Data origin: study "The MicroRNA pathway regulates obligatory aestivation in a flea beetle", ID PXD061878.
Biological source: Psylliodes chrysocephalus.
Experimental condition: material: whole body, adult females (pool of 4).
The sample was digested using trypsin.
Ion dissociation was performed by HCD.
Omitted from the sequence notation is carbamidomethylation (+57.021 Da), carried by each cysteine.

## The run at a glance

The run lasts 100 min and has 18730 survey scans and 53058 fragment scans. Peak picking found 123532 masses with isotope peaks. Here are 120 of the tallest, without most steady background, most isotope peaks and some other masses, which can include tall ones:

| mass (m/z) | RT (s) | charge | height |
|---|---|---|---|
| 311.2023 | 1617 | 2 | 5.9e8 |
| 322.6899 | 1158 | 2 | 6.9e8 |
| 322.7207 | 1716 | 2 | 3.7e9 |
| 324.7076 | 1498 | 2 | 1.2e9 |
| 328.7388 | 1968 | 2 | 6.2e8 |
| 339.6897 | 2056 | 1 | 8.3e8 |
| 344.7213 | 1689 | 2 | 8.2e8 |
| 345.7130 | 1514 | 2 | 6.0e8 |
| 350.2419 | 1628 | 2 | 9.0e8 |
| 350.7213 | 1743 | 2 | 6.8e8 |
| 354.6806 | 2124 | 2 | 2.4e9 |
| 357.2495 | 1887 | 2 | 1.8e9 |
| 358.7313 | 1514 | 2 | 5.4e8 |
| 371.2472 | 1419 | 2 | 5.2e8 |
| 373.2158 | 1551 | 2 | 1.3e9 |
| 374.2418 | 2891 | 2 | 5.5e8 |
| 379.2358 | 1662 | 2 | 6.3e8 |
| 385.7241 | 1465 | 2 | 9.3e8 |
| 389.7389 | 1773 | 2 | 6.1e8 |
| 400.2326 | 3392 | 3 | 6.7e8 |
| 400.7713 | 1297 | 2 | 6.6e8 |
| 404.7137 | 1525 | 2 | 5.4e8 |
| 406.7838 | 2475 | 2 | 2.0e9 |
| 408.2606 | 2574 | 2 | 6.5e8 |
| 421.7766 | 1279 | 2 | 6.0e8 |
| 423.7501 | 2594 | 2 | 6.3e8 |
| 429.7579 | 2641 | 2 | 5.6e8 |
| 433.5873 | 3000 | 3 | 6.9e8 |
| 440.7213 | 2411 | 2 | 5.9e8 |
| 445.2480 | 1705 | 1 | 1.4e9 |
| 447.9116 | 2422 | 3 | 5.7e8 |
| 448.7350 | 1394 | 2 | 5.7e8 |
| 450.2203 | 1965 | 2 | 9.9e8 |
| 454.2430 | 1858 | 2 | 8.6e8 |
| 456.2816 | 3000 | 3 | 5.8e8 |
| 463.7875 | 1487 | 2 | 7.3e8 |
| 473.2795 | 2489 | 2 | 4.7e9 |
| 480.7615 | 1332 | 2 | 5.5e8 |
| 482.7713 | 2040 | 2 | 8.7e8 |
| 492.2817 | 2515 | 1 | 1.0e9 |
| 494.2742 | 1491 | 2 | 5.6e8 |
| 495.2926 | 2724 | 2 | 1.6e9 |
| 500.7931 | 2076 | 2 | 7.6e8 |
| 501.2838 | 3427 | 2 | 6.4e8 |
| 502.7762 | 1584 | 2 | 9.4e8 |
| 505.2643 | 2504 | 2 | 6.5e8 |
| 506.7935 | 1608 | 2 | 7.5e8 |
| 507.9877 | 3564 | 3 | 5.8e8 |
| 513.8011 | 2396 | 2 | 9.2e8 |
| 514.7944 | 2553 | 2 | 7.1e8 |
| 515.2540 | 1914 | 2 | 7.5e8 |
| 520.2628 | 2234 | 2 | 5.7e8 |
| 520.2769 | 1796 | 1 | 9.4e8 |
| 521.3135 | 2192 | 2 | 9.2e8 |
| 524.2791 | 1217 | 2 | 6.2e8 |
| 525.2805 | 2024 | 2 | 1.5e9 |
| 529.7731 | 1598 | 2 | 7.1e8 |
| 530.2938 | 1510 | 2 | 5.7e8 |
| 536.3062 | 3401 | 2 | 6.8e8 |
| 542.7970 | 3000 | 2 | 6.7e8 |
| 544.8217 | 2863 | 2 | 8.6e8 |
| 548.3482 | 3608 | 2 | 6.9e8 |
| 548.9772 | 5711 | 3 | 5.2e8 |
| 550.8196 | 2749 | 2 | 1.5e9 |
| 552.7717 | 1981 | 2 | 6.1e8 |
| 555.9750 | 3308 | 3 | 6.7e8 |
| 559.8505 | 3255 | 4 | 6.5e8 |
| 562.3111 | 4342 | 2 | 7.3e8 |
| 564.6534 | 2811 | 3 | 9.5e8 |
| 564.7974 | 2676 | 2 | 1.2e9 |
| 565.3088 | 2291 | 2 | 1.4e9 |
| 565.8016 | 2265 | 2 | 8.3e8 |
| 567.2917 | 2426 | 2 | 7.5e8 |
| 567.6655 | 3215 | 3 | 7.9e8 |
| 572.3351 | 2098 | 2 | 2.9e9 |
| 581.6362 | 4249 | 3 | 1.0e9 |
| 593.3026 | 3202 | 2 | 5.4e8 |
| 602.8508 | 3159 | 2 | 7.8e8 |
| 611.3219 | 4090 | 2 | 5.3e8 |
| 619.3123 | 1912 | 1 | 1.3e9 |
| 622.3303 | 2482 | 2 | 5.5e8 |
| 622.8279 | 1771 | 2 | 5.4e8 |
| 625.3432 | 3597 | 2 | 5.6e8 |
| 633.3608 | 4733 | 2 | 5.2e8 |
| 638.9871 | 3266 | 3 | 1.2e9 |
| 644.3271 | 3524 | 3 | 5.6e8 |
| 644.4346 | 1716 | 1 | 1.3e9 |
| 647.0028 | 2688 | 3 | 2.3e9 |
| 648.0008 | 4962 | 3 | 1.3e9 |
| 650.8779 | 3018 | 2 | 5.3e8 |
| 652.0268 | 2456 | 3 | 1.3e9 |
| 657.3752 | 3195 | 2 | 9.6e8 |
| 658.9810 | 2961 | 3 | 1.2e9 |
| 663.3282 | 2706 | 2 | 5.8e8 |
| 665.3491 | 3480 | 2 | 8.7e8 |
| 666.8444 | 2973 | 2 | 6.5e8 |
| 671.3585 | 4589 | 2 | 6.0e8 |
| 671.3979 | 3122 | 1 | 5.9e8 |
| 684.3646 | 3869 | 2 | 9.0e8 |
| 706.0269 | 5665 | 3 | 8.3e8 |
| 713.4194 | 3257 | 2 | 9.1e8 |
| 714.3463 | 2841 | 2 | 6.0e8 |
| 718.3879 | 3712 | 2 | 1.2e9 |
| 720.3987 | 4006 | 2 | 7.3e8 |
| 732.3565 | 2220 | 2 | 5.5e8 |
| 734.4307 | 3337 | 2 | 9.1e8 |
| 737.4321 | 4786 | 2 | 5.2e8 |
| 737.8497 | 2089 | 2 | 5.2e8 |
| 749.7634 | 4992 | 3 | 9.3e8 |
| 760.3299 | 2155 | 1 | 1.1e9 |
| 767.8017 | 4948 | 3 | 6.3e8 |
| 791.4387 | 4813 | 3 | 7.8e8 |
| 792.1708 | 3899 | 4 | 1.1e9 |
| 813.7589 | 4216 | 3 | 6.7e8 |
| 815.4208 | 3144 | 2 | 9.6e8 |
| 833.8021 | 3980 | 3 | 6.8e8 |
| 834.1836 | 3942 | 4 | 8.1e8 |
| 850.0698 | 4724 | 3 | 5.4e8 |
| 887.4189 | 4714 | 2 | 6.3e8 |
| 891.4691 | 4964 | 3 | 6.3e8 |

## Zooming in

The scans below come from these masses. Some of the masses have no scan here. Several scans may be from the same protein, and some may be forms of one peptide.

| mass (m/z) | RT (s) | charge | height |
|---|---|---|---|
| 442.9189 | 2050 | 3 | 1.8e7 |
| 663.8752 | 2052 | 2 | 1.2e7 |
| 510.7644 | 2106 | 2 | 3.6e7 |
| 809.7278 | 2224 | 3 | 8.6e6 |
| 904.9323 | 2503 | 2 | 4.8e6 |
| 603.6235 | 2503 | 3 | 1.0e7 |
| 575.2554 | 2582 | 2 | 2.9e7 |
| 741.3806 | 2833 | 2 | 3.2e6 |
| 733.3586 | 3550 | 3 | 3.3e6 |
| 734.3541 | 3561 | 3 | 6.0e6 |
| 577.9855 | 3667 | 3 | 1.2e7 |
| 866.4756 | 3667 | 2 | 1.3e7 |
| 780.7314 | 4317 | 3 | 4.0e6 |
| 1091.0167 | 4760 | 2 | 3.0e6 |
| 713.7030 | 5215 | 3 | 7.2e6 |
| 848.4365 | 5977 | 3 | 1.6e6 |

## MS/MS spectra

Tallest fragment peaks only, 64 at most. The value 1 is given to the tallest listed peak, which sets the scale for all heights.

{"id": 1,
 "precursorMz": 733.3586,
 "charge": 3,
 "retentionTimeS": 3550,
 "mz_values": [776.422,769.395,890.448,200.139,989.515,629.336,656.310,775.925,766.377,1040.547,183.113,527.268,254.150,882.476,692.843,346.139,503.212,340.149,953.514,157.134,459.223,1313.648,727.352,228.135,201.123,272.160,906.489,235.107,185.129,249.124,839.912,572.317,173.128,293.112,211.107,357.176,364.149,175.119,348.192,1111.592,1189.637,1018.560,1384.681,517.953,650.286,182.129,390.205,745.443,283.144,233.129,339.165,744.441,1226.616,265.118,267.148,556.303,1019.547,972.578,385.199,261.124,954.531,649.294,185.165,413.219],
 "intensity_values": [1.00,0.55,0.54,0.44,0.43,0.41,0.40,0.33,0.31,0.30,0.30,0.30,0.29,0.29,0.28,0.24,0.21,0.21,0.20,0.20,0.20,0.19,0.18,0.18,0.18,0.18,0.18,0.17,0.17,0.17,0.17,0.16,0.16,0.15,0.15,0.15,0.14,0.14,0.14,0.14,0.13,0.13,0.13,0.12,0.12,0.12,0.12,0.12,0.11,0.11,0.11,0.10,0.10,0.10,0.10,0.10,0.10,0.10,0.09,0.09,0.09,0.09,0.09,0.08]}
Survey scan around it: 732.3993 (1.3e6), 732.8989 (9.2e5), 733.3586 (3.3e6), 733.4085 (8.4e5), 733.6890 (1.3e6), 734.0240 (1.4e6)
Assignments:
y1	175.119
y3	390.205
y4	527.268
y5	656.310
y6	769.395
y6++	385.199
y7	882.476
y8	953.514
y9	1040.547
y10	1111.592
y11	1226.616
y12	1313.648
y13	1384.681
y13++	692.843
y14++	766.377
y15++	839.912
b2	228.135
b3	357.176
b2-NH3	211.107
b3-H2O	339.165
b3-NH3	340.149
b4-NH3	503.212
b5-H2O	649.294
b5-NH3	650.286
a2	200.139
parent-H2O+++	727.352
int AI-CO	157.134
int AI	185.129
int SAI-H2O	254.150
int EY-CO	265.118
int SAI	272.160
int EY	293.112
Potential peptides: {"QVEYFFASDASAIIEHTNR": 0.99}
Source protein: glutamine--fructose-6-phosphate transaminase (isomerizing) (PSYICH_LOCUS6960, A0A9P0CR96)

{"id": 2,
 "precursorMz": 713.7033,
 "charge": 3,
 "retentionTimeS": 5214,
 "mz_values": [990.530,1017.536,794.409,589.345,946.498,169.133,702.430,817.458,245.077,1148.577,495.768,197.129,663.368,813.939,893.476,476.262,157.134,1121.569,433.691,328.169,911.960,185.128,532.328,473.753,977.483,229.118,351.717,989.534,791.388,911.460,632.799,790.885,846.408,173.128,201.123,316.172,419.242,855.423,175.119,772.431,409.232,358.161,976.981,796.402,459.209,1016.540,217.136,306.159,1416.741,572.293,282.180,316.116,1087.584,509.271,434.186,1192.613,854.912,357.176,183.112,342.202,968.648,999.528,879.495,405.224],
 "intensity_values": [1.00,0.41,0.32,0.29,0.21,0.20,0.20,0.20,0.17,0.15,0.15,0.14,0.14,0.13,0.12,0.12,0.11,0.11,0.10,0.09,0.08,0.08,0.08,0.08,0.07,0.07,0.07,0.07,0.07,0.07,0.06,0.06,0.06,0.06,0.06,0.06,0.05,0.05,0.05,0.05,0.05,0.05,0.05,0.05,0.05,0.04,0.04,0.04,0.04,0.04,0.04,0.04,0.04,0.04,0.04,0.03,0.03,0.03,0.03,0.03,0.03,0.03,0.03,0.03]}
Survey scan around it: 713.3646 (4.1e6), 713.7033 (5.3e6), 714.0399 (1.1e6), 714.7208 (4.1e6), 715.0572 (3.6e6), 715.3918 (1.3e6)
Assignments:
y1	175.119
y2	306.159
y3	419.242
y4	532.328
y5	663.368
y6	794.409
y7	893.476
y8	990.530
y8++	495.768
y9	1121.569
y10	1192.613
b4	405.224
b5	476.262
b6	589.345
b7	702.430
b7++	351.717
b8	817.458
b8++	409.232
b9	946.498
b9++	473.753
b10	1017.536
b10++	509.271
b11	1148.577
b10-H2O	999.528
int LA-CO	157.134
int PV-CO	169.133
int LA	185.128
int PV	197.129
int ID-CO	201.123
int ID	229.118
int DE	245.077
int PLA	282.180
int DEA	316.116
int MPV	328.169
int LID	342.202
int IDE	358.161
int MPVM	459.209
int PVMMI	572.293
Potential peptides: {"HGPLALIDEAMPVMMIIMR selected as M+1": 0.99}
Source protein: glutamine--fructose-6-phosphate transaminase (isomerizing) (PSYICH_LOCUS6960, A0A9P0CR96)

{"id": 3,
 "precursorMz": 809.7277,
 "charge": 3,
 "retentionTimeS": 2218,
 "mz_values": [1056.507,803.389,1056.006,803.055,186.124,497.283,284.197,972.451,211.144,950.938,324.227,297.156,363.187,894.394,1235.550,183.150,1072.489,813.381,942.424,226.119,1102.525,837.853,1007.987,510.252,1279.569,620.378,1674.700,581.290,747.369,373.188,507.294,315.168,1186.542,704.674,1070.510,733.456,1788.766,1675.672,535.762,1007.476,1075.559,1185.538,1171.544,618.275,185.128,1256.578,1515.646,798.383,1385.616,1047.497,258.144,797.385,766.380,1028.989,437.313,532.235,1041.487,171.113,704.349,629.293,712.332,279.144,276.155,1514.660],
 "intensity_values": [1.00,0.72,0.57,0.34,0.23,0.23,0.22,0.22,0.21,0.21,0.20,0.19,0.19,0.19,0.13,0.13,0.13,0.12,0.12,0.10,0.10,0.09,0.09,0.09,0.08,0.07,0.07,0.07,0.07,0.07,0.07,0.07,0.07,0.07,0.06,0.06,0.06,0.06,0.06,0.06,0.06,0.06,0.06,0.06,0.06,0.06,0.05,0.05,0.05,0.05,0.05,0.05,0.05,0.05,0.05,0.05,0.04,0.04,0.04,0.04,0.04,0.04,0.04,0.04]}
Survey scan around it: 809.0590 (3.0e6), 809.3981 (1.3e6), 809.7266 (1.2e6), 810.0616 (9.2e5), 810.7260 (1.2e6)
Assignments:
y2	276.155
y3	363.187
y4	510.252
y5	581.290
y6	712.332
y7	813.381
y8	942.424
y9	1070.510
y9++	535.762
y10	1185.538
y11	1256.578
y12	1385.616
y13	1514.660
y14	1674.700
y14++	837.853
y15++	894.394
y16++	950.938
y17++	1007.476
y18++	1056.006
b3	315.168
y2-H2O	258.144
y18-NH3++	1047.497
b3-H2O	297.156
b5-H2O	507.294
b6-H2O	620.378
b7-H2O	733.456
b14-NH3++	798.383
parent-H2O+++	803.055
parent-NH3+++	803.389
int PI-CO	183.150
int GK	186.124
int PI	211.144
int PII	324.227
int PIII	437.313
y18++ isotope	1056.507
y10 isotope	1186.542
Potential peptides: {"EGKPIIICEEADKETMAFSEK selected as M+2": 0.99}
Source protein: glutamine--fructose-6-phosphate transaminase (isomerizing) (PSYICH_LOCUS6960, A0A9P0CR96)

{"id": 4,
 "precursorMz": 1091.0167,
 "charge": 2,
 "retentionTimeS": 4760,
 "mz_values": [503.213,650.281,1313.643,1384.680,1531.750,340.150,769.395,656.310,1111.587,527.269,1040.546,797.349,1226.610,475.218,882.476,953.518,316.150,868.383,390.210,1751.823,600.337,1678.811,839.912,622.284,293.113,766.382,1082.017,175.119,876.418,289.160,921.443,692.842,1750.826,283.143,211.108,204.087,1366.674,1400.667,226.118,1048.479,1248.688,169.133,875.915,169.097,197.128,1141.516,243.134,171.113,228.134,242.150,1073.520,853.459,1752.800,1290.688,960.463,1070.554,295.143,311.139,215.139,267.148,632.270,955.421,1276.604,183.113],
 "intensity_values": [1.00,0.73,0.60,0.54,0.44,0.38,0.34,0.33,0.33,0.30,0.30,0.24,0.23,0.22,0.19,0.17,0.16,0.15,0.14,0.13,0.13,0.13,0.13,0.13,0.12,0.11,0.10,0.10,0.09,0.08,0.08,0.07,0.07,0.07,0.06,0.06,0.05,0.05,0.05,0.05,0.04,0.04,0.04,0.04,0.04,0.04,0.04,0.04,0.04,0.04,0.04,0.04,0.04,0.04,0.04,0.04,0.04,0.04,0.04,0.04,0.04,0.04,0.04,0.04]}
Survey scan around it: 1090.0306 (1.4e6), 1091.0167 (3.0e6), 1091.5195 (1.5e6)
Against scan 1, this peptide measures about 17.04 Da lighter. The peaks in common include scan 1's y9, y10, y11, y12, y13, y13++, y14++ and y15++. Shifted by that mass: that scan's b3 to 340.150.
Assignments:
y1	175.119
y2	289.160
y3	390.210
y4	527.269
y5	656.310
y6	769.395
y7	882.476
y8	953.518
y9	1040.546
y10	1111.587
y11	1226.610
y12	1313.643
y13	1384.680
y13++	692.842
y14	1531.750
y14++	766.382
y15	1678.811
y15++	839.912
y16++	921.443
b2	211.108
b3	340.150
b4	503.213
b5	650.281
b6	797.349
b7	868.383
b8	955.421
y13-H2O	1366.674
b5-H2O	632.270
a2	183.113
a4	475.218
a5	622.284
parent-H2O++	1082.017
int IE-CO	215.139
int IE	243.134
int FF-CO	267.148
int YF-CO	283.143
int EY	293.113
int FF	295.143
int YF	311.139
Potential peptides: {"[Gln->pyro-Glu]-QVEYFFASDASAIIEHTNR": 0.99}
Source protein: glutamine--fructose-6-phosphate transaminase (isomerizing) (PSYICH_LOCUS6960, A0A9P0CR96)

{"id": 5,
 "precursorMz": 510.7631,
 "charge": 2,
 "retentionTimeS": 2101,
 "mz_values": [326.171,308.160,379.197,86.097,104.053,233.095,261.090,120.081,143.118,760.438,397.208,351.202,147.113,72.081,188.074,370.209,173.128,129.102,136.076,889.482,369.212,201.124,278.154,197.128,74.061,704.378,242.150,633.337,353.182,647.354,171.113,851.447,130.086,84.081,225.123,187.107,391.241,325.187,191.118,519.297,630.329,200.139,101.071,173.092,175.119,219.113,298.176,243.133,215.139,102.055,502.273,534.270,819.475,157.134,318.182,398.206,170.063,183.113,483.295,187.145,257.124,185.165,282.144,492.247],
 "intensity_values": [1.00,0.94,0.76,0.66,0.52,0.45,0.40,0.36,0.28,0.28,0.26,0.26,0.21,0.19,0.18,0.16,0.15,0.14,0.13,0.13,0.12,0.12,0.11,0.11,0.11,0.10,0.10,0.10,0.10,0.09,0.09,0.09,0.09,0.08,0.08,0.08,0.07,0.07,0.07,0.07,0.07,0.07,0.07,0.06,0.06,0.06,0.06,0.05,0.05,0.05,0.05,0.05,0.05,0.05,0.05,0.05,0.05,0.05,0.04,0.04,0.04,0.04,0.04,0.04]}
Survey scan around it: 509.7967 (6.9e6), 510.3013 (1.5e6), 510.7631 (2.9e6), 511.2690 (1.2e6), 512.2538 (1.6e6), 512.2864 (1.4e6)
Assignments:
y1	147.113
y2	278.154
y3	391.241
y4	519.297
y5	647.354
y6	760.438
y7	889.482
b2	261.090
y1-H2O	129.102
y1-NH3	130.086
y4-NH3	502.273
y5-NH3	630.329
a2	233.095
int LQQ	370.209
int LQQI	483.295
imm K-NH3	84.081
imm L/I	86.097
imm Q	101.071
imm E	102.055
imm M	104.053
Potential peptides: {"MELQQIMK": 0.99}
Source protein: glutamine--fructose-6-phosphate transaminase (isomerizing) (PSYICH_LOCUS6960, A0A9P0CR96)

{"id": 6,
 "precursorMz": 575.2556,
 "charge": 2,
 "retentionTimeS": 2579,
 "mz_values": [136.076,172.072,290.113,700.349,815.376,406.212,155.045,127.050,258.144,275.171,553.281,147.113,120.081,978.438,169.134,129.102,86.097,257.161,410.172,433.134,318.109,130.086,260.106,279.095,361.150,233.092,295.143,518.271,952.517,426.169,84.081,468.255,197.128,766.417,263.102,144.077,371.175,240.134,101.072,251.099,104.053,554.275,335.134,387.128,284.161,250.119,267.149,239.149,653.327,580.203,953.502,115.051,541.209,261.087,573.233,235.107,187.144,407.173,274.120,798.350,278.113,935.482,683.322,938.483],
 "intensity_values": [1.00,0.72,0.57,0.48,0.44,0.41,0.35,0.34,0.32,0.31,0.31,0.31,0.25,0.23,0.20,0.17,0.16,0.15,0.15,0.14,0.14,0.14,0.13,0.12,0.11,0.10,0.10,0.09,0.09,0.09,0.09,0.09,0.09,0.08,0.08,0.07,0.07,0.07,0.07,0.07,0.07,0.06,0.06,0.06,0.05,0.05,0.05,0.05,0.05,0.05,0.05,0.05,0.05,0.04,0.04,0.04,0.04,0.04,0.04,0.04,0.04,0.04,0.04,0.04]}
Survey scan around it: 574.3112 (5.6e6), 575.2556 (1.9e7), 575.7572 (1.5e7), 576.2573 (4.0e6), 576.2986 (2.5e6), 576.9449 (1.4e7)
Assignments:
y1	147.113
y2	275.171
y3	406.212
y4	553.281
y5	700.349
y6	815.376
y7	978.438
b2	172.072
b3	335.134
y1-H2O	129.102
y1-NH3	130.086
y2-H2O	257.161
y2-NH3	258.144
y5-NH3	683.322
y6-NH3	798.350
b2-NH3	155.045
b3-NH3	318.109
b4-NH3	433.134
b5-NH3	580.203
a2	144.077
int DF-CO	235.107
int NY-CO	250.119
int MQ	260.106
int DF	263.102
int FF-CO	267.149
int NY	278.113
int YD	279.095
int FF	295.143
int FMQ	407.173
int DFF	410.172
int YDF	426.169
int DFFM	541.209
int YDFF	573.233
imm K-NH3	84.081
imm Q	101.072
imm M	104.053
imm F	120.081
imm Y	136.076
Potential peptides: {"GNYDFFMQK": 0.99}
Source protein: glutamine--fructose-6-phosphate transaminase (isomerizing) (PSYICH_LOCUS6960, A0A9P0CR96)

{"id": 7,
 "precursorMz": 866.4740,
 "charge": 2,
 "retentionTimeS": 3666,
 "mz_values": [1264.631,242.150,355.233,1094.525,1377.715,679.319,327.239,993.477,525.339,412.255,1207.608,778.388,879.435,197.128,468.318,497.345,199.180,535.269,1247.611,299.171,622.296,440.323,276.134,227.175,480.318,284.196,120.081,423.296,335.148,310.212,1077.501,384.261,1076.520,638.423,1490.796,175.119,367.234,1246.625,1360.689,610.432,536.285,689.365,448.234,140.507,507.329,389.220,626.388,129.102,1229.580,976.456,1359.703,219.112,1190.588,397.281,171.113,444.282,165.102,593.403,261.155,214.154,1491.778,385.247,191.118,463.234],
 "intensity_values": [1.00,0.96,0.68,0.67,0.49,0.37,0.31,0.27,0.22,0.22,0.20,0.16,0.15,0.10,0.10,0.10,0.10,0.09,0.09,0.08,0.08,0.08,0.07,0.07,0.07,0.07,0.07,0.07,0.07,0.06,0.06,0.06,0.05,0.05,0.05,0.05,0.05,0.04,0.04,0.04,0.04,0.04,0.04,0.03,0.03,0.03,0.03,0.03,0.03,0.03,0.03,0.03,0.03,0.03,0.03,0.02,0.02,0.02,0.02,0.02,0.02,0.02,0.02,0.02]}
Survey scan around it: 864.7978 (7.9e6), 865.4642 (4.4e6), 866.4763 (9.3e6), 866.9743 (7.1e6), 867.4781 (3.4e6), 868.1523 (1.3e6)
Assignments:
y1	175.119
y2	335.148
y3	448.234
y4	535.269
y5	622.296
y6	679.319
y7	778.388
y8	879.435
y9	993.477
y10	1094.525
y11	1207.608
y12	1264.631
y13	1377.715
y13++	689.365
y14	1490.796
b3	242.150
b4	355.233
b5	468.318
b6	525.339
b7	638.423
y9-NH3	976.456
y10-H2O	1076.520
y10-NH3	1077.501
y11-NH3	1190.588
y12-H2O	1246.625
y12-NH3	1247.611
y13-H2O	1359.703
y13-NH3	1360.689
b6-H2O	507.329
a3	214.154
a4	327.239
a5	440.323
a6	497.345
a7	610.432
int IG	171.113
int LI-CO	199.180
int LI	227.175
int IIG	284.196
int IGIT	385.247
int LIIG	397.281
Potential peptides: {"GALIIGITNTVGSSICR": 0.99}
Source protein: glutamine--fructose-6-phosphate transaminase (isomerizing) (PSYICH_LOCUS6960, A0A9P0CR96)

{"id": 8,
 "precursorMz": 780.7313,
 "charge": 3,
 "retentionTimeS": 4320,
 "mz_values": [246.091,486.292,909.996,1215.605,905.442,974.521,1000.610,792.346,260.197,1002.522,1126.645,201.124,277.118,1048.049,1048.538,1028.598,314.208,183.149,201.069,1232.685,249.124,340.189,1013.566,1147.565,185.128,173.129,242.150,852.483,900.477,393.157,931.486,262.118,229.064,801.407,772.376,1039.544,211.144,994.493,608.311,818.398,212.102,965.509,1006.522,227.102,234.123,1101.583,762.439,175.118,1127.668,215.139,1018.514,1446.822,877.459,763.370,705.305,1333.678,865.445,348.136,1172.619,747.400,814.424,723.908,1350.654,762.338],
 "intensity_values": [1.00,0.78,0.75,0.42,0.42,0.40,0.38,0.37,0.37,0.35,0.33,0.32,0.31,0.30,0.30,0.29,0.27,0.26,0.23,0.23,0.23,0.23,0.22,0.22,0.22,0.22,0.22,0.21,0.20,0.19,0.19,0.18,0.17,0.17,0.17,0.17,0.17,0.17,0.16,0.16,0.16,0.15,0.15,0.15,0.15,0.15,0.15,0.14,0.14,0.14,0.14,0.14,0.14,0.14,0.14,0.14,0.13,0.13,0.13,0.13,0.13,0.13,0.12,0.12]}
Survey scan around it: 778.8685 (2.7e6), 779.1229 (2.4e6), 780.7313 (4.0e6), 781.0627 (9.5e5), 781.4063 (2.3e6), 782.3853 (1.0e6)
Assignments:
y2	260.197
y4	486.292
y6	762.439
y7	877.459
y11	1232.685
y13	1446.822
y13++	723.908
y16++	852.483
y17++	909.996
y18++	974.521
y19++	1048.049
b2	246.091
b3	393.157
y18-H2O++	965.509
y19-NH3++	1039.544
b2-NH3	229.064
int VTL	314.208
int IPE	340.189
Potential peptides: {"MNFEN[Deamidated]GTVTLGGIKDYIPEIK": 0.98}
Source protein: glutamine--fructose-6-phosphate transaminase (isomerizing) (PSYICH_LOCUS6960, A0A9P0CR96)

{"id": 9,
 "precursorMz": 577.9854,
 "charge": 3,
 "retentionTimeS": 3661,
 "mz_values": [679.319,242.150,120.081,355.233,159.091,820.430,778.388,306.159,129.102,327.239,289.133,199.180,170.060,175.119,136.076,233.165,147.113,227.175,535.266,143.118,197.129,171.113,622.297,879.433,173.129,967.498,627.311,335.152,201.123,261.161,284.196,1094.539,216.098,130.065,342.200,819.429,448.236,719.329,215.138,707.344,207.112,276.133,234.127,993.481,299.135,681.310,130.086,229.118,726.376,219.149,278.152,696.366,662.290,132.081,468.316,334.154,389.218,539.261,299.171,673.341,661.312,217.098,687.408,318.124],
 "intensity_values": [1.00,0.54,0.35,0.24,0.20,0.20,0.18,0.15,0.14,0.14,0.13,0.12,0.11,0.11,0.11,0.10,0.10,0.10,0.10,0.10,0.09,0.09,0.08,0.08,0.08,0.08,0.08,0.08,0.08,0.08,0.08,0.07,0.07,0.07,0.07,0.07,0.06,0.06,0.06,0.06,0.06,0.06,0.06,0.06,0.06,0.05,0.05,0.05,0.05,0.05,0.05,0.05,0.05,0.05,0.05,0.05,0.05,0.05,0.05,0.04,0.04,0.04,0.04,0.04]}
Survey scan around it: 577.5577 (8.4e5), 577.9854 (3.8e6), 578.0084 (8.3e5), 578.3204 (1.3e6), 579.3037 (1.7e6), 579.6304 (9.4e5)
The same neutral mass as scan 7, in a different charge state and at about the same time. Shared peaks include that scan's y3, y4, y5, y6, y7, y8, y9 and y10.
Assignments:
y1	175.119
y2	335.152
y3	448.236
y4	535.266
y5	622.297
y6	679.319
y7	778.388
y8	879.433
y9	993.481
y10	1094.539
b3	242.150
b4	355.233
b5	468.316
y2-NH3	318.124
y6-H2O	661.312
y6-NH3	662.290
a4	327.239
int IG-CO	143.118
int IG	171.113
int TV-CO	173.129
int IT-H2O	197.129
int LI-CO	199.180
int TV	201.123
int IT	215.138
int TN	216.098
int LI	227.175
int IIG	284.196
Potential peptides: {"GALIIGITNTVGSSICR": 0.99}
Source protein: glutamine--fructose-6-phosphate transaminase (isomerizing) (PSYICH_LOCUS6960, A0A9P0CR96)

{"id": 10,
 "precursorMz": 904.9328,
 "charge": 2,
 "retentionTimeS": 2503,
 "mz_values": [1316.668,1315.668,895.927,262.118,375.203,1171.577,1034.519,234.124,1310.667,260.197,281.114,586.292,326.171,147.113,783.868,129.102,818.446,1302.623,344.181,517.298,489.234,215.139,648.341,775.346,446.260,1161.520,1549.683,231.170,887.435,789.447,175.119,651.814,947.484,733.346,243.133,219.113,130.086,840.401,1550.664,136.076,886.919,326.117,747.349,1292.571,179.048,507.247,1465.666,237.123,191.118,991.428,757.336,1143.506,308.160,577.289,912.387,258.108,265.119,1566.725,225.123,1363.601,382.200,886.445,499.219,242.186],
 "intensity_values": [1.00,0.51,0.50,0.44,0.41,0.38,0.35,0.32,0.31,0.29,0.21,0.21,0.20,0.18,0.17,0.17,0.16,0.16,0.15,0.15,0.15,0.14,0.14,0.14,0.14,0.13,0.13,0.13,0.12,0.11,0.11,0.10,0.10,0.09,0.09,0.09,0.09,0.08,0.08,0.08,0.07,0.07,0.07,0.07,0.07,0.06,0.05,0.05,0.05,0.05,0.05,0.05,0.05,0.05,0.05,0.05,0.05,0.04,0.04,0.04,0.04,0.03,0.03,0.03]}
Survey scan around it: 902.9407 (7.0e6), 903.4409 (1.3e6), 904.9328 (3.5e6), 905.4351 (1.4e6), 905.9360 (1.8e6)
Assignments:
y1	147.113
y2	260.197
y4	446.260
y5	517.298
y6	648.341
y8	818.446
y9	947.484
y10	1034.519
y11	1171.577
y11++	586.292
y12	1302.623
y12++	651.814
y13	1465.666
y13++	733.346
y14	1566.725
y14++	783.868
y15++	840.401
b2	243.133
b3	344.181
b4	507.247
b6	775.346
b8	991.428
b10	1161.520
b11	1292.571
b12	1363.601
b14	1549.683
y1-H2O	129.102
y1-NH3	130.086
y2-H2O	242.186
y11-H2O++	577.289
b2-H2O	225.123
b3-H2O	326.171
b4-H2O	489.234
b6-H2O	757.336
b10-H2O	1143.506
a2	215.139
a6	747.349
parent-H2O++	895.927
int TY-CO	237.123
int AGE	258.108
int TY	265.119
imm Y	136.076
Potential peptides: {"ELTYMHSEGIMAGELK": 0.99}
Source protein: glutamine--fructose-6-phosphate transaminase (isomerizing) (PSYICH_LOCUS6960, A0A9P0CR96)

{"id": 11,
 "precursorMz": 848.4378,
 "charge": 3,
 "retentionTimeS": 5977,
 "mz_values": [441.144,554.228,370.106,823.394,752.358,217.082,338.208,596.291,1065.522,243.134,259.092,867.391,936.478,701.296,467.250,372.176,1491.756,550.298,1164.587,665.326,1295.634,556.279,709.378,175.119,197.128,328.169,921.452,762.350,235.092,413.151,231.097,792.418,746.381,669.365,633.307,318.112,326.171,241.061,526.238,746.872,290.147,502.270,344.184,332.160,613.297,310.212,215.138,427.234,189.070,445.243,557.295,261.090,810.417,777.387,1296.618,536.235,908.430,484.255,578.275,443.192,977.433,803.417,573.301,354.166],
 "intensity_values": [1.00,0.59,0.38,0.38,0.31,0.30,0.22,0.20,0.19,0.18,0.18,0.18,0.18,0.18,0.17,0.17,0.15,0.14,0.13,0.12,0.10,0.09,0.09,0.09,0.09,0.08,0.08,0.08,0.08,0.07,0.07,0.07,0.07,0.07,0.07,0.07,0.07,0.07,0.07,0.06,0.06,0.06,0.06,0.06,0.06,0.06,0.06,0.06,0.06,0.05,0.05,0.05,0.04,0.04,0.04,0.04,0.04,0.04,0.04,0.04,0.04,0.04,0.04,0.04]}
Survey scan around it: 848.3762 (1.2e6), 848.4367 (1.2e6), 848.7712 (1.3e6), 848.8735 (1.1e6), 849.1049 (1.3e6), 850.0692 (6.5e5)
Assignments:
y1	175.119
y2	290.147
y4	550.298
y5	665.326
y6	752.358
y7	823.394
y8	936.478
y9	1065.522
y10	1164.587
y11	1295.634
y13	1491.756
y13++	746.381
b3	338.208
b4	467.250
b5	596.291
b6	709.378
b7	810.417
b7-H2O	792.418
b8-H2O	921.452
a2	197.128
a3	310.212
int ELT-H2O	326.171
int PVM	328.169
int ELT	344.184
int LEE-H2O	354.166
int LEE	372.176
int PVMV	427.234
int PVMVE	556.279
int PVMVEL	669.365
Potential peptides: {"[Gln->pyro-Glu]-QLLEELTELPVMVELASDFLDR": 0.99}
Source protein: glutamine--fructose-6-phosphate transaminase (isomerizing) (PSYICH_LOCUS6960, A0A9P0CR96)

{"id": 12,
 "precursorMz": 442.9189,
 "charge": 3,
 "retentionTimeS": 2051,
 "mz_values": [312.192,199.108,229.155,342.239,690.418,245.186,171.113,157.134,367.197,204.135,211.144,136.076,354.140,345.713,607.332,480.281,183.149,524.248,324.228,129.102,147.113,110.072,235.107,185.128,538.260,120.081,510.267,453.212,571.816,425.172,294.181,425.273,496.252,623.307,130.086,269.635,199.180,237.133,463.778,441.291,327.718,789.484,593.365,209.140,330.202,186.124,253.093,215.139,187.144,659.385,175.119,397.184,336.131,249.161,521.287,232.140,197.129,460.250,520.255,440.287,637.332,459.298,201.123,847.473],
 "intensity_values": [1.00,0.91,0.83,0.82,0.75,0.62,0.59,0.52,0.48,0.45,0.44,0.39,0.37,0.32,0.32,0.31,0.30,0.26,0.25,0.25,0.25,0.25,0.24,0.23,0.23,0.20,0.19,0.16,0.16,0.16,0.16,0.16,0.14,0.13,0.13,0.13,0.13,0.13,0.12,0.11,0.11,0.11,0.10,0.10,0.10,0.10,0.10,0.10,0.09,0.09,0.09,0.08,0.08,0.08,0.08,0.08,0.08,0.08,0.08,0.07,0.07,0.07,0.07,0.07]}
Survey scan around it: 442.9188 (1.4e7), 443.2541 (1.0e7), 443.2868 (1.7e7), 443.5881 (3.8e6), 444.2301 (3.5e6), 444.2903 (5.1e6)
Assignments:
y1	147.113
y2	204.135
y3	367.197
y4	480.281
y5	593.365
y6	690.418
y6++	345.713
y7	789.484
y8++	463.778
y9++	521.287
y10++	571.816
y11++	607.332
b2	185.128
b5	538.260
b5++	269.635
b6	637.332
b8	847.473
y1-H2O	129.102
y1-NH3	130.086
y2-H2O	186.124
b5-H2O	520.255
a2	157.134
a5	510.267
int PIL	324.228
int TDH-H2O	336.131
int TDH	354.140
int TDHV	453.212
imm H	110.072
imm Y	136.076
Potential peptides: {"LATDHVPILYGK": 0.99}
Source protein: glutamine--fructose-6-phosphate transaminase (isomerizing) (PSYICH_LOCUS6960, A0A9P0CR96)

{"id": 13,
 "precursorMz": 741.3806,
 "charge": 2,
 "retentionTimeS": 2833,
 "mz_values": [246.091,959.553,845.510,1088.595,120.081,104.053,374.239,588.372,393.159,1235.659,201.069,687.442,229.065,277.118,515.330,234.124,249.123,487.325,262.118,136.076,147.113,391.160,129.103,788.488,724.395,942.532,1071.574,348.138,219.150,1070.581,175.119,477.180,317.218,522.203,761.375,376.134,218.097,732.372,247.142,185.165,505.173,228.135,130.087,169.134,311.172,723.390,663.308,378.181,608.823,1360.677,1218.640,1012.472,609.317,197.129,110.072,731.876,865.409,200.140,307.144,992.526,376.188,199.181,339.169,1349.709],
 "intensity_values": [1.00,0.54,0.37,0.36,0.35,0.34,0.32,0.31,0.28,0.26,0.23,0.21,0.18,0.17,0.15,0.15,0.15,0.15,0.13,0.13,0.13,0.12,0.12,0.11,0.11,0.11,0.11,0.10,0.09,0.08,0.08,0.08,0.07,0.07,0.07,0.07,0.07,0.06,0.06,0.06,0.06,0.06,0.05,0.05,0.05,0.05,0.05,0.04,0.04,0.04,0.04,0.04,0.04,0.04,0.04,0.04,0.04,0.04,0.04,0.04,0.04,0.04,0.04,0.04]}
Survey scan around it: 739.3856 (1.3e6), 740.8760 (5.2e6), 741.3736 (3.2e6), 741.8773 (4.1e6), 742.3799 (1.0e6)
Assignments:
y1	147.113
y3	317.218
y4	374.239
y5	487.325
y6	588.372
y7	687.442
y8	788.488
y9	845.510
y10	959.553
y11	1088.595
y12	1235.659
y13	1349.709
b2	246.091
b3	393.159
b4	522.203
y1-H2O	129.103
y1-NH3	130.087
y10-NH3	942.532
y11-H2O	1070.581
y11-NH3	1071.574
y12-NH3	1218.640
b2-NH3	229.065
b3-NH3	376.134
b4-NH3	505.173
a2	218.097
parent-H2O++	731.876
int LGG	228.135
int NF-CO	234.124
int FE-CO	249.123
int NF	262.118
int FE	277.118
int NFE	391.160
imm M	104.053
imm F	120.081
parent-H2O++ isotope	732.372
Potential peptides: {"MNFENGTVTLGGIK selected as M+1": 0.99}
Source protein: glutamine--fructose-6-phosphate transaminase (isomerizing) (PSYICH_LOCUS6960, A0A9P0CR96)

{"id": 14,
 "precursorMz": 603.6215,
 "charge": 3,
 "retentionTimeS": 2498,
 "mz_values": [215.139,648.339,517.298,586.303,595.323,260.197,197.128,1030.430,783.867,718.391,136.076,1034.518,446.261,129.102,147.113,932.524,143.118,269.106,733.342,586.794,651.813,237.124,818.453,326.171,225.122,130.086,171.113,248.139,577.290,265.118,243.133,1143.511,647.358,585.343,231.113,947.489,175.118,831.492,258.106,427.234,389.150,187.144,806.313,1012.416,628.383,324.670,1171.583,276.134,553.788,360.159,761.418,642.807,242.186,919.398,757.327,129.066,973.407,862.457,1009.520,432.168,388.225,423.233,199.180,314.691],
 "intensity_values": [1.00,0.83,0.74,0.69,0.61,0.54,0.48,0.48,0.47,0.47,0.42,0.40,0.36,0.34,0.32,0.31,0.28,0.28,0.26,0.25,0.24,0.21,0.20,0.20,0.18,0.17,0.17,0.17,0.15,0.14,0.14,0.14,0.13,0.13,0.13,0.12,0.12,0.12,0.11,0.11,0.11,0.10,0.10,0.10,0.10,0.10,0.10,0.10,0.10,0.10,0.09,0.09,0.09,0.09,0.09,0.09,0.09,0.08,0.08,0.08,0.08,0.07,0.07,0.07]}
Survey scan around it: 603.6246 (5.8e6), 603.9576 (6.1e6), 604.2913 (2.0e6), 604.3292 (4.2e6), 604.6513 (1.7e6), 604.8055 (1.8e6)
The same neutral mass as scan 10, in a different charge state and at about the same time. The peaks in common include scan 10's y6, y8, y9, y10, y11, y12++, y13++ and y14++.
Assignments:
y1	147.113
y2	260.197
y4	446.261
y5	517.298
y6	648.339
y6++	324.670
y7	761.418
y8	818.453
y9	947.489
y10	1034.518
y11	1171.583
y12++	651.813
y13++	733.342
y14++	783.867
b2	243.133
y1-H2O	129.102
y1-NH3	130.086
y2-H2O	242.186
y11-H2O++	577.290
y12-H2O++	642.807
b2-H2O	225.122
b3-H2O	326.171
b6-H2O	757.327
b8-H2O	973.407
b9-H2O	1030.430
b10-H2O	1143.511
a2	215.139
int AG	129.066
int GI-CO	143.118
int GI	171.113
int TY-CO	237.124
int AGE	258.106
int TY	265.118
int MH	269.106
int MAGE	389.150
int YMH	432.168
imm Y	136.076
Potential peptides: {"ELTYMHSEGIMAGELK": 0.99}
Source protein: glutamine--fructose-6-phosphate transaminase (isomerizing) (PSYICH_LOCUS6960, A0A9P0CR96)

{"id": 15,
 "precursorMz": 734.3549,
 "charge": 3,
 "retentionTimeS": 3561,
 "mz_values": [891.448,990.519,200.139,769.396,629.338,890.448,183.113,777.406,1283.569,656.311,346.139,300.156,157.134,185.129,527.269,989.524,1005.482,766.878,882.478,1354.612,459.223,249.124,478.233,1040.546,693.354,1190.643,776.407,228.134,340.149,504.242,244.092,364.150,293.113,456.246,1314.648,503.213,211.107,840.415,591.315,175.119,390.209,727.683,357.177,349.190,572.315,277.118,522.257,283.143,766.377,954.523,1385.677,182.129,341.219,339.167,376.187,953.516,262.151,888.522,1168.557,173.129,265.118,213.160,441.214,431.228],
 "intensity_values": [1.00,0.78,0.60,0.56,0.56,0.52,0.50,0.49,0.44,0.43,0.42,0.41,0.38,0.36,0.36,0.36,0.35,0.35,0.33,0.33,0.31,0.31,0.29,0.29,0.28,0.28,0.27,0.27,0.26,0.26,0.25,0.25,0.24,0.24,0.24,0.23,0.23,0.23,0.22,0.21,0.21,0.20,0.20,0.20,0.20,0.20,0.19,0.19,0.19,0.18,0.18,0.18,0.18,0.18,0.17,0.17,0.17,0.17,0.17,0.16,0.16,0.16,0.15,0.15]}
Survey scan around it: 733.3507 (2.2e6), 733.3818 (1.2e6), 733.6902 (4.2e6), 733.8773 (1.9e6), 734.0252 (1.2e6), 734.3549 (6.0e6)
Assignments:
y1	175.119
y3	390.209
y4	527.269
y5	656.311
y6	769.396
y7	882.478
y8	953.516
y9	1040.546
y14++	766.377
b2	228.134
b3	357.177
b2-NH3	211.107
b3-H2O	339.167
b3-NH3	340.149
b4-NH3	503.213
a2	200.139
parent-NH3+++	727.683
y14++ isotope	766.878
y8 isotope	954.523
Potential peptides: {"QVEYFFASDASAIIEHTNR selected as M+3": 0.99}
Source protein: glutamine--fructose-6-phosphate transaminase (isomerizing) (PSYICH_LOCUS6960, A0A9P0CR96)

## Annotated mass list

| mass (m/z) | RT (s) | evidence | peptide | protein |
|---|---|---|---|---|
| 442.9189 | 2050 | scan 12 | LATDHVPILYGK | glutamine--fructose-6-phosphate transaminase (isomerizing) (A0A9P0CR96) |
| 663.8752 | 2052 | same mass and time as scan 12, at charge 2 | LATDHVPILYGK | glutamine--fructose-6-phosphate transaminase (isomerizing) (A0A9P0CR96) |
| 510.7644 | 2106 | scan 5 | MELQQIMK | glutamine--fructose-6-phosphate transaminase (isomerizing) (A0A9P0CR96) |
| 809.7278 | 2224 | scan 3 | EGKPIIICEEADKETMAFSEK selected as M+2 | glutamine--fructose-6-phosphate transaminase (isomerizing) (A0A9P0CR96) |
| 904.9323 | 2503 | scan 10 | ELTYMHSEGIMAGELK | glutamine--fructose-6-phosphate transaminase (isomerizing) (A0A9P0CR96) |
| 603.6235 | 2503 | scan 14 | ELTYMHSEGIMAGELK | glutamine--fructose-6-phosphate transaminase (isomerizing) (A0A9P0CR96) |
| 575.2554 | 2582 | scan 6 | GNYDFFMQK | glutamine--fructose-6-phosphate transaminase (isomerizing) (A0A9P0CR96) |
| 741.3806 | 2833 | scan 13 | MNFENGTVTLGGIK selected as M+1 | glutamine--fructose-6-phosphate transaminase (isomerizing) (A0A9P0CR96) |
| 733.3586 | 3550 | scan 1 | QVEYFFASDASAIIEHTNR | glutamine--fructose-6-phosphate transaminase (isomerizing) (A0A9P0CR96) |
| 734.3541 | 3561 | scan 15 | QVEYFFASDASAIIEHTNR selected as M+3 | glutamine--fructose-6-phosphate transaminase (isomerizing) (A0A9P0CR96) |
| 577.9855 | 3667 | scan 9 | GALIIGITNTVGSSICR | glutamine--fructose-6-phosphate transaminase (isomerizing) (A0A9P0CR96) |
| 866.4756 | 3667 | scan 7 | GALIIGITNTVGSSICR | glutamine--fructose-6-phosphate transaminase (isomerizing) (A0A9P0CR96) |
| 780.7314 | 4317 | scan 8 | MNFEN[Deamidated]GTVTLGGIKDYIPEIK | glutamine--fructose-6-phosphate transaminase (isomerizing) (A0A9P0CR96) |
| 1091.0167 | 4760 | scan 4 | [Gln->pyro-Glu]-QVEYFFASDASAIIEHTNR | glutamine--fructose-6-phosphate transaminase (isomerizing) (A0A9P0CR96) |
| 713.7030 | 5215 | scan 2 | HGPLALIDEAMPVMMIIMR selected as M+1 | glutamine--fructose-6-phosphate transaminase (isomerizing) (A0A9P0CR96) |
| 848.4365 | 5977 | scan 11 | [Gln->pyro-Glu]-QLLEELTELPVMVELASDFLDR | glutamine--fructose-6-phosphate transaminase (isomerizing) (A0A9P0CR96) |

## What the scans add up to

- Scans 1, 2, 3, 4, 5, 6, 7, 8, 9, 10, 11, 12, 13, 14 and 15: 11 peptides of glutamine--fructose-6-phosphate transaminase (isomerizing) (PSYICH_LOCUS6960, A0A9P0CR96). These scans cover residues 207-218, 262-280, 319-335, 352-372, 394-415, 448-464, 569-603 and 621-641 of its 689 residues.